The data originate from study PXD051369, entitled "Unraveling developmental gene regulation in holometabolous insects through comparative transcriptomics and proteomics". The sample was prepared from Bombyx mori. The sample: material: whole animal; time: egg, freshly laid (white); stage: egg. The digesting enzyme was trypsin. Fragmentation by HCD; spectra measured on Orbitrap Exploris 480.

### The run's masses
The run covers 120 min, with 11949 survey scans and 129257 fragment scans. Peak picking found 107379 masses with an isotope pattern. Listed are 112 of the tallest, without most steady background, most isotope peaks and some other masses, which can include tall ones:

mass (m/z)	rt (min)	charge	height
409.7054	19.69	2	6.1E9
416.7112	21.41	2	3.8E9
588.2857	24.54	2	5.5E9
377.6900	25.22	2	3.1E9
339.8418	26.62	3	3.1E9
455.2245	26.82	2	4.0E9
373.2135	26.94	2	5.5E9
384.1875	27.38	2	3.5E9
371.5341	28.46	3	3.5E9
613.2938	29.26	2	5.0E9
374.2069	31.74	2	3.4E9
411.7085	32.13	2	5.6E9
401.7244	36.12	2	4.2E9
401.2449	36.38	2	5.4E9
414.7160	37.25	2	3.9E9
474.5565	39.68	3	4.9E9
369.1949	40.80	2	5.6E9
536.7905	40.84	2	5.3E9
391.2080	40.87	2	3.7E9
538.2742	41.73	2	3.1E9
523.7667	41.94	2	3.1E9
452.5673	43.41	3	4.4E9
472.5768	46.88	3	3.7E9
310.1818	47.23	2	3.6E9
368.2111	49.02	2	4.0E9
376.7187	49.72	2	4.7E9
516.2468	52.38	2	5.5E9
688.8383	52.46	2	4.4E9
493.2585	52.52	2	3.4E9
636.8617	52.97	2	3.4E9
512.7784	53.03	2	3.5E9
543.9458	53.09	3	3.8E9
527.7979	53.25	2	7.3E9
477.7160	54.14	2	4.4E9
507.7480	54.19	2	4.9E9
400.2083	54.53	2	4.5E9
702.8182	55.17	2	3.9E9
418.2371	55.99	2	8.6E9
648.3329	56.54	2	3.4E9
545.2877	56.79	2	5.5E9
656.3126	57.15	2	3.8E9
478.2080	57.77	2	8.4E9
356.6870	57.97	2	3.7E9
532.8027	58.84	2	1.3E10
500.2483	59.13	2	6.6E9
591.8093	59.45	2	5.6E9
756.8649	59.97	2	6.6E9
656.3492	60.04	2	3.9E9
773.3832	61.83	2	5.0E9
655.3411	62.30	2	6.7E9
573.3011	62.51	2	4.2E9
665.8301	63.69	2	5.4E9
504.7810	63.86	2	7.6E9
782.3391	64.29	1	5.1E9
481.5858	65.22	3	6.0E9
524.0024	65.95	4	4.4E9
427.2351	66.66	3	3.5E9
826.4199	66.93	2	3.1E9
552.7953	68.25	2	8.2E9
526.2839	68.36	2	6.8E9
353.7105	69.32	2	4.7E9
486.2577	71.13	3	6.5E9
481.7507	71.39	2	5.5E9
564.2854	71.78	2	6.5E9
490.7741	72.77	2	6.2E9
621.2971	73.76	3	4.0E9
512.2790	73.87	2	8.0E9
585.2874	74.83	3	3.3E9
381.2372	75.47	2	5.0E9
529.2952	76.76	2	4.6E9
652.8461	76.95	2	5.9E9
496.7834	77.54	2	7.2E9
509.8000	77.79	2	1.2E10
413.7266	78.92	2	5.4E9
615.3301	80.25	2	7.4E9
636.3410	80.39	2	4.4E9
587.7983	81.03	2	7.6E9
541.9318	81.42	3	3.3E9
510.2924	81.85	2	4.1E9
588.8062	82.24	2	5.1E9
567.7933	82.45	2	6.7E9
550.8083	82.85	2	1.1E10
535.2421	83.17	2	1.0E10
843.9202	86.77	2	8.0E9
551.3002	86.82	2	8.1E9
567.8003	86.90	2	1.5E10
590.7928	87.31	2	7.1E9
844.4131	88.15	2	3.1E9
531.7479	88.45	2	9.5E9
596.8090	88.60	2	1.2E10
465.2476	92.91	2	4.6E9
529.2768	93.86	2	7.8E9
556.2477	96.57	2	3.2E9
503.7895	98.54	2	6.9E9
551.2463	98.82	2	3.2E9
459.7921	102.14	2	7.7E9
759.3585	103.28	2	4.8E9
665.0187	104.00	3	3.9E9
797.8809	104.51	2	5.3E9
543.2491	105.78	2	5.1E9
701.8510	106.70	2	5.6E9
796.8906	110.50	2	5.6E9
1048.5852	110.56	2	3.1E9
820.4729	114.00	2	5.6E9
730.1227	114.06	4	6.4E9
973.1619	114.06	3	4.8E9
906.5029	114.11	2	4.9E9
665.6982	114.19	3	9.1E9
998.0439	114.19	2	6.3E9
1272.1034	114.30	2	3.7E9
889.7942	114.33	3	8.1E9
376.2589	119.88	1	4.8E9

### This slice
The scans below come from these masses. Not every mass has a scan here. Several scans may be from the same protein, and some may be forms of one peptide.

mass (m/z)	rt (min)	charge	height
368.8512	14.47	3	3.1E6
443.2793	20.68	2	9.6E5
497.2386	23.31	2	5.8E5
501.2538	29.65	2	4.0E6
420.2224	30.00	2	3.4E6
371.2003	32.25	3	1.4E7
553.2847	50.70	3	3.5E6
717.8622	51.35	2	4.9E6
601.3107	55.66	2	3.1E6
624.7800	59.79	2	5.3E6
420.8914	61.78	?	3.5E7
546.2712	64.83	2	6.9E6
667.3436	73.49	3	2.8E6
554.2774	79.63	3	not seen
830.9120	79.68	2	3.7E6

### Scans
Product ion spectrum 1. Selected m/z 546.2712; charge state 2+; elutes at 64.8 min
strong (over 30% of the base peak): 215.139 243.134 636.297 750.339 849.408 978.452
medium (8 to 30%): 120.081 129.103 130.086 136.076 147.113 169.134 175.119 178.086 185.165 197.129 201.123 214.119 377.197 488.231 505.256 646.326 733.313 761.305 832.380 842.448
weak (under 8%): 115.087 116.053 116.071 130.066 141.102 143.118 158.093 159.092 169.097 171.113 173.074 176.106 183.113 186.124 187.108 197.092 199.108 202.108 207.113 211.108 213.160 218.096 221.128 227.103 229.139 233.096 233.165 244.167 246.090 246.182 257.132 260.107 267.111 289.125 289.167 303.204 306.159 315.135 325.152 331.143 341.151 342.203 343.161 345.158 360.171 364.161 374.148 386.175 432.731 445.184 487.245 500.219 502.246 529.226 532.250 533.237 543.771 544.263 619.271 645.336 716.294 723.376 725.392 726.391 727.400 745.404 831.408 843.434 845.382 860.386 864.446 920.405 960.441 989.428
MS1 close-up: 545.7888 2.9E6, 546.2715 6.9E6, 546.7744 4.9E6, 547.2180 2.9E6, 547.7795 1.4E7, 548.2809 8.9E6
Identified fragments:
  175.119 y1 +R
  306.159 y2 +M
  377.197 y3 +A
  505.256 y4 +Q
  636.297 y5 +M
  750.339 y6 +N
  849.408 y7 +V
  978.452 y8 +E
  243.134 b2 +LE
  342.203 b3 +V
  158.093 y1-17
  360.171 y3-17
  487.245 y4-18
  488.231 y4-17
  619.271 y5-17
  733.313 y6-17
  832.380 y7-17
  960.441 y8-18
  215.139 a2
  186.124 int(VN-28)
  214.119 int(VN)
  218.096 int(NM-28)
  246.090 int(NM)
  260.107 int(MQ)
  325.152 int(EVN-18)
  331.143 int(MQA)
  343.161 int(EVN)
  345.158 int(VNM)
  374.148 int(NMQ)
  445.184 int(NMQA)
Sequence: LEVNMQAMR [99%]

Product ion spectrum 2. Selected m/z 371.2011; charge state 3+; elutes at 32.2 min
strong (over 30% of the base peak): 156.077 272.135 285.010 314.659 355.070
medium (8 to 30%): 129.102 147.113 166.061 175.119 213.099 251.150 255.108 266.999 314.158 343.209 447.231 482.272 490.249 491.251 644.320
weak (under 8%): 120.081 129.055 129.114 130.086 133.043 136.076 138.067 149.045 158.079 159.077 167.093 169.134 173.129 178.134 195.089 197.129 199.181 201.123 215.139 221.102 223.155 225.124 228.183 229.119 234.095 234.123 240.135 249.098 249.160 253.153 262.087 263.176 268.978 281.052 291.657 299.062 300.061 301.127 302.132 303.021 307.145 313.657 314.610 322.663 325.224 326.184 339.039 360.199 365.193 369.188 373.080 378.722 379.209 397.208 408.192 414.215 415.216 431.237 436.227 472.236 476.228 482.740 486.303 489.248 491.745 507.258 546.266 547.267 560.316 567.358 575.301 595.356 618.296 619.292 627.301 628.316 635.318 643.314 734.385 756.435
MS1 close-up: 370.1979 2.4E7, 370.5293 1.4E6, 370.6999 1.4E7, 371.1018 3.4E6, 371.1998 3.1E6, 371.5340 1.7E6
Identified fragments: no ion series assigned
Sequence: no confident match

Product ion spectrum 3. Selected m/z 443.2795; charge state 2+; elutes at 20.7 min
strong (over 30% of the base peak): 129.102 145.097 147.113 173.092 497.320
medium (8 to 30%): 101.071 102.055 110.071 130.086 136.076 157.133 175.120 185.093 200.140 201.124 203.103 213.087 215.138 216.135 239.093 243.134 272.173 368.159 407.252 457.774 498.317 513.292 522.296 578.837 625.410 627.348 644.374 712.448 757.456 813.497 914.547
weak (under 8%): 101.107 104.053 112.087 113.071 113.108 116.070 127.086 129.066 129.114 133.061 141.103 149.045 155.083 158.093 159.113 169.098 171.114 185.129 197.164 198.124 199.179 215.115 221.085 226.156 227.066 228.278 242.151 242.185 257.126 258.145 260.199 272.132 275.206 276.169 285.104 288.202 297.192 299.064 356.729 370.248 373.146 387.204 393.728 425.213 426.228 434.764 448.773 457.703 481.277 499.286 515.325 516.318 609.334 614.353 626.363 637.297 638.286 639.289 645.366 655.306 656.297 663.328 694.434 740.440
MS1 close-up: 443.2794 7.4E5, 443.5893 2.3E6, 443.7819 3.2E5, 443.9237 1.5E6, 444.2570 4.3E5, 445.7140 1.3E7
Identified fragments:
  147.113 y1 +K
  260.199 y2 +L
  516.318 y4 +QQ
  644.374 y5 +Q
  757.456 y6 +L
  242.185 b2 +KL
  370.248 b3 +Q
  626.363 b5 +QQ
  129.102 y1-18
  130.086 y1-17
  499.286 y4-17
  627.348 y5-17
  740.440 y6-17
  481.277 b4-17
  609.334 b5-17
  101.107 a1
  434.764 precursor-17^2+
  101.071 imm. Q
Sequence: KLQQQLK [60%] / KLQQQIK [30%]
I/L variants: identical fragment masses.
Looks chimeric with: TAIETTSKPKPR [z=3] - b2 173.092, y1 175.120, y2 272.173, y4 497.320, y6 712.448, y7 813.497, y8 914.547

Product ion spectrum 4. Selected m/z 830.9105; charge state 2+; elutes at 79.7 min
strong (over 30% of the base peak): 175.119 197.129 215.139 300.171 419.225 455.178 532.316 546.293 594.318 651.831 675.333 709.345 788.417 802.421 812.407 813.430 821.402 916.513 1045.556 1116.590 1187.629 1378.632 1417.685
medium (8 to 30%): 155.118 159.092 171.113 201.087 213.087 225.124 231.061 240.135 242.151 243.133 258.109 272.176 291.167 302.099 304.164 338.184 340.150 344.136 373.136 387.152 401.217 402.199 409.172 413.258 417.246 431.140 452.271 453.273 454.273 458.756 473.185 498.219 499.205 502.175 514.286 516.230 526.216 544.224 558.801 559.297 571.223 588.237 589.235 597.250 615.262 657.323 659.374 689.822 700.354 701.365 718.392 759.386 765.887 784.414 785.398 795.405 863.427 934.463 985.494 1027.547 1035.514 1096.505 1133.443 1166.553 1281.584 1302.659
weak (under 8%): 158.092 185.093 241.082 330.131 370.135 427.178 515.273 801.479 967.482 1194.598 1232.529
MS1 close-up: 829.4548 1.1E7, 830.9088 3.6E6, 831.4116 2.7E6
Identified fragments:
  175.119 y1 +R
  304.164 y2 +E
  417.246 y3 +L
  546.293 y4 +E
  675.333 y5 +E
  788.417 y6 +I
  916.513 y7 +K
  458.756 y7^2+
  1045.556 y8 +E
  1116.590 y9 +A
  558.801 y9^2+
  1187.629 y10 +A
  594.318 y10^2+
  1302.659 y11 +D
  651.831 y11^2+
  1417.685 y12 +D
  709.345 y12^2+
  765.887 y13^2+ +L
  243.133 b2 +EL
  473.185 b4 +DD
  544.224 b5 +A
  615.262 b6 +A
  985.494 b9 +EKI
  158.092 y1-17
  657.323 y5-18
  1027.547 y8-18
  225.124 b2-18
  340.150 b3-18
  455.178 b4-18
  526.216 b5-18
  597.250 b6-18
  967.482 b9-18
  1096.505 b10-18
  215.139 a2
  516.230 a5
  821.402 precursor-18^2+
  201.087 int(AE)
  231.061 int(DD)
  258.109 int(DAA)
  302.099 int(DDA)
  373.136 int(DDAA)
  387.152 int(DAAE)
Sequence: ELDDAAEKIEELER as its M+1 isotope [99%]

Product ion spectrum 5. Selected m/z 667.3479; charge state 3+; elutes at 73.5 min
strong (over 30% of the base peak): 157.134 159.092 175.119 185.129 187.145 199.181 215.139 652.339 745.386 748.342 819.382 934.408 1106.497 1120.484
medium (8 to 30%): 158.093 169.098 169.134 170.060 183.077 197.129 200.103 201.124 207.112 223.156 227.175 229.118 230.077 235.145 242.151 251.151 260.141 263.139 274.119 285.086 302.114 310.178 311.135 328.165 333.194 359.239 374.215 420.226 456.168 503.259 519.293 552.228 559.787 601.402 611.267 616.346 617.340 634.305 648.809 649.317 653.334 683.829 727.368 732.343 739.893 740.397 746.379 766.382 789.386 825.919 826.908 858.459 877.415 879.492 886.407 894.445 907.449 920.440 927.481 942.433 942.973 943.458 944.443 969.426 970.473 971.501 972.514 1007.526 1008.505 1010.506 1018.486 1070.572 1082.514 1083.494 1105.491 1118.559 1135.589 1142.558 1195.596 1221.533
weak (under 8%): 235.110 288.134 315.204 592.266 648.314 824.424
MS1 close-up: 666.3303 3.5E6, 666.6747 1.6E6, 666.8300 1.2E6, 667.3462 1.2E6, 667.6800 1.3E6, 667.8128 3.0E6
Identified fragments:
  175.119 y1 +R
  374.215 y3 +AQ
  503.259 y4 +E
  616.346 y5 +L
  745.386 y6 +E
  972.514 y8 +NI
  927.481 b8
  158.093 y1-17
  727.368 y6-18
  1010.506 b9-18
  740.397 b13-18^2+
Sequence: KLQAELEDTNIELEAQR [90%]

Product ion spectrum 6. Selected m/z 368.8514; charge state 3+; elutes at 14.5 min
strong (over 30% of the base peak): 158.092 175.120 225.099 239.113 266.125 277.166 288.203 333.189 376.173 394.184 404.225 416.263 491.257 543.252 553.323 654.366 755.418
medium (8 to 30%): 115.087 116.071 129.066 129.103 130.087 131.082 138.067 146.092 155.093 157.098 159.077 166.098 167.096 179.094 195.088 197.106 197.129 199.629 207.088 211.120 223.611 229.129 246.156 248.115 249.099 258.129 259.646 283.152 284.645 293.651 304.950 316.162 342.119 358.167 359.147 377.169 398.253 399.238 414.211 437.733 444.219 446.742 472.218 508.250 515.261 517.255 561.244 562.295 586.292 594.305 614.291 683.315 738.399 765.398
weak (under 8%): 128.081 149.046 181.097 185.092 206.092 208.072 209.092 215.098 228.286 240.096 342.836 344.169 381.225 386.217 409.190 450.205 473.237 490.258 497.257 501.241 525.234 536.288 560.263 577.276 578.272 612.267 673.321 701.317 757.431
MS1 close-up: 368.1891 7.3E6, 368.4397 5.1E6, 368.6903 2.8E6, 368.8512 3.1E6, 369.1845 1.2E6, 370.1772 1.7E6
Identified fragments:
  175.120 y1 +R
  246.156 y2 +A
  333.189 y3 +S
  167.096 y3^2+
  404.225 y4 +A
  491.257 y5 +S
  562.295 y6 +A
  517.255 y10^2+
  129.066 b2 +AG
  414.211 b4 +RE
  543.252 b5 +E
  614.291 b6 +A
  701.317 b7 +S
  158.092 y1-17
  229.129 y2-17
  316.162 y3-17
  386.217 y4-18
  673.321 y7-18
  508.250 y10-18^2+
  683.315 b7-18
  515.261 a5
  586.292 a6
  472.218 int(GREE)
Sequence: AGREEASASAR [99%]

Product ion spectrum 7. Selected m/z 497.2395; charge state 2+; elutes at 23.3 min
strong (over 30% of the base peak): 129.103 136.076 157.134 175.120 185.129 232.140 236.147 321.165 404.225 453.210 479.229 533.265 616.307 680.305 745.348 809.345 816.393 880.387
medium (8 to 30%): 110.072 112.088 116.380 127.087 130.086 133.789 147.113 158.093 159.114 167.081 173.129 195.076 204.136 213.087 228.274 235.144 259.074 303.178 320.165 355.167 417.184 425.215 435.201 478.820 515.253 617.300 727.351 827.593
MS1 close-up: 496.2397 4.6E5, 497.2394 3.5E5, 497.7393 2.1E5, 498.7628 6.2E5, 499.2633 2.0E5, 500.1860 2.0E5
Identified fragments:
  175.120 y1 +R
  232.140 y2 +G
  303.178 y3 +A
  404.225 y4 +T
  533.265 y5 +E
  680.305 y6 +M(ox)
  809.345 y7 +E
  880.387 y8 +A
  185.129 b2 +LA
  158.093 y1-17
  515.253 y5-18
  616.307 y6-64
  745.348 y7-64
  157.134 a2
  112.088 imm. R-17
Sequence: LAEM(ox)ETAGR [99%]

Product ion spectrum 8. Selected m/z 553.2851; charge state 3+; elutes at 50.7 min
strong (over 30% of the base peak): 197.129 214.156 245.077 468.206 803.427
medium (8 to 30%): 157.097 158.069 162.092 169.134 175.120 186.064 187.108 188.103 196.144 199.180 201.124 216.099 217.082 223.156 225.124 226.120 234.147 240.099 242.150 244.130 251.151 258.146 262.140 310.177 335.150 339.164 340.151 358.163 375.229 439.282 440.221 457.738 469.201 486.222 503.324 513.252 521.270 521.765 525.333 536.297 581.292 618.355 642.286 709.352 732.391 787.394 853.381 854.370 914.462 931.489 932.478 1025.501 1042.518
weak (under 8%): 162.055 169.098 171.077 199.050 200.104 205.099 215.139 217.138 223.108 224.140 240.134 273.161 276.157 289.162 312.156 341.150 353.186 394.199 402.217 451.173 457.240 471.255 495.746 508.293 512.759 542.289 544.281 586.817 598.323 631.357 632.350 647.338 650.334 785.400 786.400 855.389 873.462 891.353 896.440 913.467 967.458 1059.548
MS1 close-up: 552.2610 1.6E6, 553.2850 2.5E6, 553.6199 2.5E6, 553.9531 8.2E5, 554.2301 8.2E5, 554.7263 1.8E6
Identified fragments:
  262.140 y2 +DK
  375.229 y3 +L
  503.324 y4 +K
  618.355 y5 +D
  732.391 y6 +N
  803.427 y7 +A
  402.217 y7^2+
  931.489 y8 +Q
  1059.548 y9 +Q
  586.817 y10^2+ +L
  242.150 b2 +QI
  486.222 b4 +DE
  244.130 y2-18
  786.400 y7-17
  913.467 y8-18
  914.462 y8-17
  457.240 y8-18^2+
  457.738 y8-17^2+
  1042.518 y9-17
  521.270 y9-18^2+
  521.765 y9-17^2+
  224.140 b2-18
  225.124 b2-17
  339.164 b3-18
  340.151 b3-17
  468.206 b4-18
  469.201 b4-17
  581.292 b5-18
  709.352 b6-18
  214.156 a2
  358.163 int(IDE)
  471.255 int(NDKL)
Sequence: QIDELQQANDKLDK [99%]

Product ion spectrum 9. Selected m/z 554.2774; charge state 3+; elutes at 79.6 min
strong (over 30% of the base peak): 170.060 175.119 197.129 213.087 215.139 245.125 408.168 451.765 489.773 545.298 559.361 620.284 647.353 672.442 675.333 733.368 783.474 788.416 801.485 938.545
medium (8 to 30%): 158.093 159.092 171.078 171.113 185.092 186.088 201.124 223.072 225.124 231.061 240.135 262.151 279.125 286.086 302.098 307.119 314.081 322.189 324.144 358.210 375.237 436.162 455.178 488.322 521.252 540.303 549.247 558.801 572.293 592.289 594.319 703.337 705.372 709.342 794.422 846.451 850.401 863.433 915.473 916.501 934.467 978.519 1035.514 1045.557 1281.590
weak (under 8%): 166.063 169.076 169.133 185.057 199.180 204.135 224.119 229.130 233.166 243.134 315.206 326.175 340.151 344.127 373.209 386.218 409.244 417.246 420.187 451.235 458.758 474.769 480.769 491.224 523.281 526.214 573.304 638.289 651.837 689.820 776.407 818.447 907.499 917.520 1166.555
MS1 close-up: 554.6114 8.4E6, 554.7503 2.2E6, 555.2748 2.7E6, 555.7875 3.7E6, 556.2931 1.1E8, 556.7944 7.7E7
Identified fragments:
  175.119 y1 +R
  417.246 y3 +LE
  675.333 y5 +EE
  788.416 y6 +I
  916.501 y7 +K
  458.758 y7^2+
  1045.557 y8 +E
  523.281 y8^2+
  558.801 y9^2+ +A
  594.319 y10^2+ +A
  651.837 y11^2+ +D
  709.342 y12^2+ +D
  243.134 b2 +EL
  158.093 y1-17
  225.124 b2-18
  340.151 b3-18
  455.178 b4-18
  526.214 b5-18
  549.247 b10-17^2+
  215.139 a2
  302.098 int(DDA)
Sequence: ELDDAAEKIEELER as its M+1 isotope [99%]

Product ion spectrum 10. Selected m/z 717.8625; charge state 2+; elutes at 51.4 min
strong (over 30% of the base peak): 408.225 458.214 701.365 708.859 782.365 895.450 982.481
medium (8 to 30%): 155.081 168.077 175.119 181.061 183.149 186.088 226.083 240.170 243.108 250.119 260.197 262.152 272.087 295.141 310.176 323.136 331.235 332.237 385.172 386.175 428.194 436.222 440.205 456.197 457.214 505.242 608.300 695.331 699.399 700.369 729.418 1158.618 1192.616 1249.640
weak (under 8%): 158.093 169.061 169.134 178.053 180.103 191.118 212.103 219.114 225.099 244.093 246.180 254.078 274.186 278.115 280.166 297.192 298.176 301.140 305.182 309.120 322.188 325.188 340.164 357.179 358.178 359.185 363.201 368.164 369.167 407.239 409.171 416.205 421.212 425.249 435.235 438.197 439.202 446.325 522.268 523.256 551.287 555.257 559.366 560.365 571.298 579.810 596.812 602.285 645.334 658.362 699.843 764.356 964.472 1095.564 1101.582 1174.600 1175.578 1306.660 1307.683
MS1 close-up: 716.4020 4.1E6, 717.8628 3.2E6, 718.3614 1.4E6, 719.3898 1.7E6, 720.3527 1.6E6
Identified fragments:
  175.119 y1 +R
  262.152 y2 +S
  363.201 y3 +T
  608.300 y6 +GST
  695.331 y7 +S
  782.365 y8 +S
  895.450 y9 +L
  982.481 y10 +S
  1095.564 y11 +I
  1192.616 y12 +P
  596.812 y12^2+
  1249.640 y13 +G
  1306.660 y14 +G
  186.088 b2 +QG
  243.108 b3 +G
  340.164 b4 +P
  764.356 y8-18
  964.472 y10-18
  1174.600 y12-18
  1175.578 y12-17
  168.077 b2-18
  169.061 b2-17
  225.099 b3-18
  226.083 b3-17
  323.136 b4-17
  435.235 b5-18
  436.222 b5-17
  522.268 b6-18
  523.256 b6-17
  158.093 a2
  708.859 precursor-18^2+
  155.081 int(GP)
  212.103 int(GGP)
  280.166 int(PIS-18)
  298.176 int(PIS)
  325.188 int(GGPI)
Sequence: QGGPISLSSGSTTSR [99%]

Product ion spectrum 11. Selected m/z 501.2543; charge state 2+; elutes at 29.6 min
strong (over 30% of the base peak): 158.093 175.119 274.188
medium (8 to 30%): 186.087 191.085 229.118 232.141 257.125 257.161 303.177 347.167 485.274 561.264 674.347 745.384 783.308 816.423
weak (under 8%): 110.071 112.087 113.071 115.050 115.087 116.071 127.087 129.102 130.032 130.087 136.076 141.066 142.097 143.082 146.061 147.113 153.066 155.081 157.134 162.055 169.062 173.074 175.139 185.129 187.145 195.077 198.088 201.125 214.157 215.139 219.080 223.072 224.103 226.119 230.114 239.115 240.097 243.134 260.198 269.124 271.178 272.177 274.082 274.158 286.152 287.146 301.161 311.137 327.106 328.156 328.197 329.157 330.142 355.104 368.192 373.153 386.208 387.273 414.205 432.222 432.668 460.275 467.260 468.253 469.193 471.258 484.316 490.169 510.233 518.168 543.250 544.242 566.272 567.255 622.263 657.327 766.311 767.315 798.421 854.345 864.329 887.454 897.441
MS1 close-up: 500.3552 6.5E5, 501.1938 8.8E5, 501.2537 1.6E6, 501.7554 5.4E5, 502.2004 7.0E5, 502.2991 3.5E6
Identified fragments:
  175.119 y1 +R
  303.177 y2 +Q
  432.222 y3 +E
  561.264 y4 +E
  674.347 y5 +L
  745.384 y6 +A
  816.423 y7 +A
  887.454 y8 +A
  186.087 b2 +NA
  257.125 b3 +A
  286.152 y2-17
  414.205 y3-18
  543.250 y4-18
  544.242 y4-17
  657.327 y5-17
  169.062 b2-17
  239.115 b3-18
  240.097 b3-17
  311.137 b4-17
  158.093 a2
  112.087 imm. R-17
Sequence: NAAALEEQR [99%]

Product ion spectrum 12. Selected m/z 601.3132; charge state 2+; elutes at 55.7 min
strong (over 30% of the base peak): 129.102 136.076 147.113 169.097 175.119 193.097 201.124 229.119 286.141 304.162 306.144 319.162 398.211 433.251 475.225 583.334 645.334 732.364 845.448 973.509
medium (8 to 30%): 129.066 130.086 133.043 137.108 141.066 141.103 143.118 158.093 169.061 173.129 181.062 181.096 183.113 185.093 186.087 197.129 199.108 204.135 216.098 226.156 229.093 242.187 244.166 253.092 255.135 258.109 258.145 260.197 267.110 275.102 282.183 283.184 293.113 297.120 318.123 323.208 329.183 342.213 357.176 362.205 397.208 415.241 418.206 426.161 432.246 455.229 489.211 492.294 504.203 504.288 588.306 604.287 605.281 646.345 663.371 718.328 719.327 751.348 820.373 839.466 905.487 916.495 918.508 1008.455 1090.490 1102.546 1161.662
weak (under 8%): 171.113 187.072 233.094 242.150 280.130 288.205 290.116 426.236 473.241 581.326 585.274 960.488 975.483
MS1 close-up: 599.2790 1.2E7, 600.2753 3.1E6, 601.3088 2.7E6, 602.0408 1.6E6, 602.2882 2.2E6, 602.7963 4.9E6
Identified fragments:
  175.119 y1 +R
  418.206 y4 +GAD
  475.225 y5 +G
  588.306 y6 +I
  645.334 y7 +G
  732.364 y8 +S
  845.448 y9 +L
  916.495 y10 +A
  973.509 y11 +G
  1102.546 y12 +E
  229.119 b2 +VE
  286.141 b3 +G
  357.176 b4 +A
  158.093 y1-17
  201.124 a2
  258.145 a3
  329.183 a4
  186.087 int(GGA)
  242.150 int(GAL)
  258.109 int(EGA)
Sequence: VEGALSGIGGADR [99%]

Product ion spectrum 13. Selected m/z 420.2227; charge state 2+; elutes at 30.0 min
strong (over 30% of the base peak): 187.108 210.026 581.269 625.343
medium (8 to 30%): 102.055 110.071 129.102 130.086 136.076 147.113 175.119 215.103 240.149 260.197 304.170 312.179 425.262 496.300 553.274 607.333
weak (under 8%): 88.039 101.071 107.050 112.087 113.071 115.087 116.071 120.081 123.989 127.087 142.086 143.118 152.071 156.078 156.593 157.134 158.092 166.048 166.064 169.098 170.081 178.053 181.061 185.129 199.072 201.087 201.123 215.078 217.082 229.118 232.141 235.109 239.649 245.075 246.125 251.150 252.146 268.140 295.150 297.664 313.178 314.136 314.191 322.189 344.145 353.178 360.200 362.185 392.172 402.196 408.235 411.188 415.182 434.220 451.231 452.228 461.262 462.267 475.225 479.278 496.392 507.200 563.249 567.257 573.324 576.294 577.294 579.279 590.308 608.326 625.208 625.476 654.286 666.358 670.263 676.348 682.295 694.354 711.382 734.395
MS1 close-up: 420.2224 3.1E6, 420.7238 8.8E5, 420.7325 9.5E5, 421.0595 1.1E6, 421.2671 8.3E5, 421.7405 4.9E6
Identified fragments:
  175.119 y1 +R
  312.179 y2 +H
  425.262 y3 +L
  496.300 y4 +A
  625.343 y5 +E
  313.178 y5^2+
  215.103 b2 +DV
  344.145 b3 +E
  415.182 b4 +A
  158.092 y1-17
  295.150 y2-17
  408.235 y3-17
  479.278 y4-17
  607.333 y5-18
  304.170 y5-18^2+
  88.039 a1
  187.108 a2
  157.134 int(AL-28)
  185.129 int(AL)
  201.087 int(EA)
  201.123 int(VE-28)
  229.118 int(VE)
  251.150 int(LH)
  322.189 int(ALH)
  451.231 int(EALH)
  102.055 imm. E
  110.071 imm. H
  112.087 imm. R-17
Sequence: DVEALHR [98%]

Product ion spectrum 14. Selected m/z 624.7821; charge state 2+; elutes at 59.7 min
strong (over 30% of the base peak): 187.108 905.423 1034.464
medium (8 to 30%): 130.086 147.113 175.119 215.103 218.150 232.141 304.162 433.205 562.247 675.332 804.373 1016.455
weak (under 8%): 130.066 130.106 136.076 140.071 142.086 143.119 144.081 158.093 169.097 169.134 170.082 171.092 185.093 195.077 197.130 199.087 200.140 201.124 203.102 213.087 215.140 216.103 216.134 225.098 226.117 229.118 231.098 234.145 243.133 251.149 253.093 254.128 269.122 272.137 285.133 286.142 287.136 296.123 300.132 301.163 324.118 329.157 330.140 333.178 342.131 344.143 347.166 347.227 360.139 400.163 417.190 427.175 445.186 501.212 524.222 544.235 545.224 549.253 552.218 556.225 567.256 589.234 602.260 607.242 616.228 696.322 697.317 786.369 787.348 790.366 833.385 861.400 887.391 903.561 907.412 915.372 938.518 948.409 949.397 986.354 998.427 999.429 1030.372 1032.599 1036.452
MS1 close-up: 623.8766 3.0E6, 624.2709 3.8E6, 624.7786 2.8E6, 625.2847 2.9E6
Identified fragments:
  175.119 y1 +R
  304.162 y2 +E
  433.205 y3 +E
  562.247 y4 +E
  675.332 y5 +L
  804.373 y6 +E
  905.423 y7 +T
  1034.464 y8 +E
  215.103 b2 +DV
  344.143 b3 +E
  158.093 y1-17
  287.136 y2-17
  544.235 y4-18
  545.224 y4-17
  786.369 y6-18
  787.348 y6-17
  1016.455 y8-18
  556.225 b5-18
  187.108 a2
  201.124 int(VE-28)
  203.102 int(ET-28)
  213.087 int(ET-18)
  215.140 int(EL-28)
  229.118 int(VE)
  231.098 int(ET)
  243.133 int(EL)
  342.131 int(ETE-18)
  360.139 int(ETE)
  216.103 b2 isotope
Sequence: DVETELEEER [99%]

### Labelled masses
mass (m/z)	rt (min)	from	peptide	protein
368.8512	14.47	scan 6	AGREEASASAR	Myosin heavy chain, non-muscle (A0A8R2QZ99)
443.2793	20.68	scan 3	KLQQQLK (I or L uncertain)	Myosin heavy chain, non-muscle (A0A8R2QZ99)
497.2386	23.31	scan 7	LAEM(ox)ETAGR	Myosin heavy chain, non-muscle (A0A8R2QZ99)
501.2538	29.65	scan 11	NAAALEEQR	Myosin heavy chain, non-muscle (A0A8R2QZ99)
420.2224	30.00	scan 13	DVEALHR	Myosin heavy chain, non-muscle (A0A8R2QZ99)
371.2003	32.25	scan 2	unassigned	-
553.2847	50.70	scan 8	QIDELQQANDKLDK	Myosin heavy chain, non-muscle (A0A8R2QZ99)
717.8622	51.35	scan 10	QGGPISLSSGSTTSR	Myosin heavy chain, non-muscle (A0A8R2QZ99)
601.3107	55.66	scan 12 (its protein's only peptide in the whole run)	VEGALSGIGGADR	Transcription initiation factor TFIID subunit 6 (A0A8R2DKI8) (rests on one peptide)
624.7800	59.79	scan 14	DVETELEEER	Myosin heavy chain, non-muscle (A0A8R2QZ99)
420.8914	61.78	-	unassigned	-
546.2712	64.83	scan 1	LEVNMQAMR	Myosin heavy chain, non-muscle (A0A8R2QZ99)
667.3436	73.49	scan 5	KLQAELEDTNIELEAQR	Myosin heavy chain, non-muscle (A0A8R2QZ99)
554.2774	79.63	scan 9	ELDDAAEKIEELER as its M+1 isotope	Myosin heavy chain, non-muscle (A0A8R2QZ99)
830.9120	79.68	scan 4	ELDDAAEKIEELER as its M+1 isotope	Myosin heavy chain, non-muscle (A0A8R2QZ99)

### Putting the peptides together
- Scans 1, 3, 4, 5, 6, 7, 8, 9, 10, 11, 13 and 14: 11 peptides of Myosin heavy chain, non-muscle (A0A8R2QZ99). These scans cover residues 1389-1397, 1403-1423, 1427-1443, 1494-1507, 1568-1576, 1603-1612, 1652-1658, 1669-1679, 1804-1812 and 1934-1948 of its 1976 residues.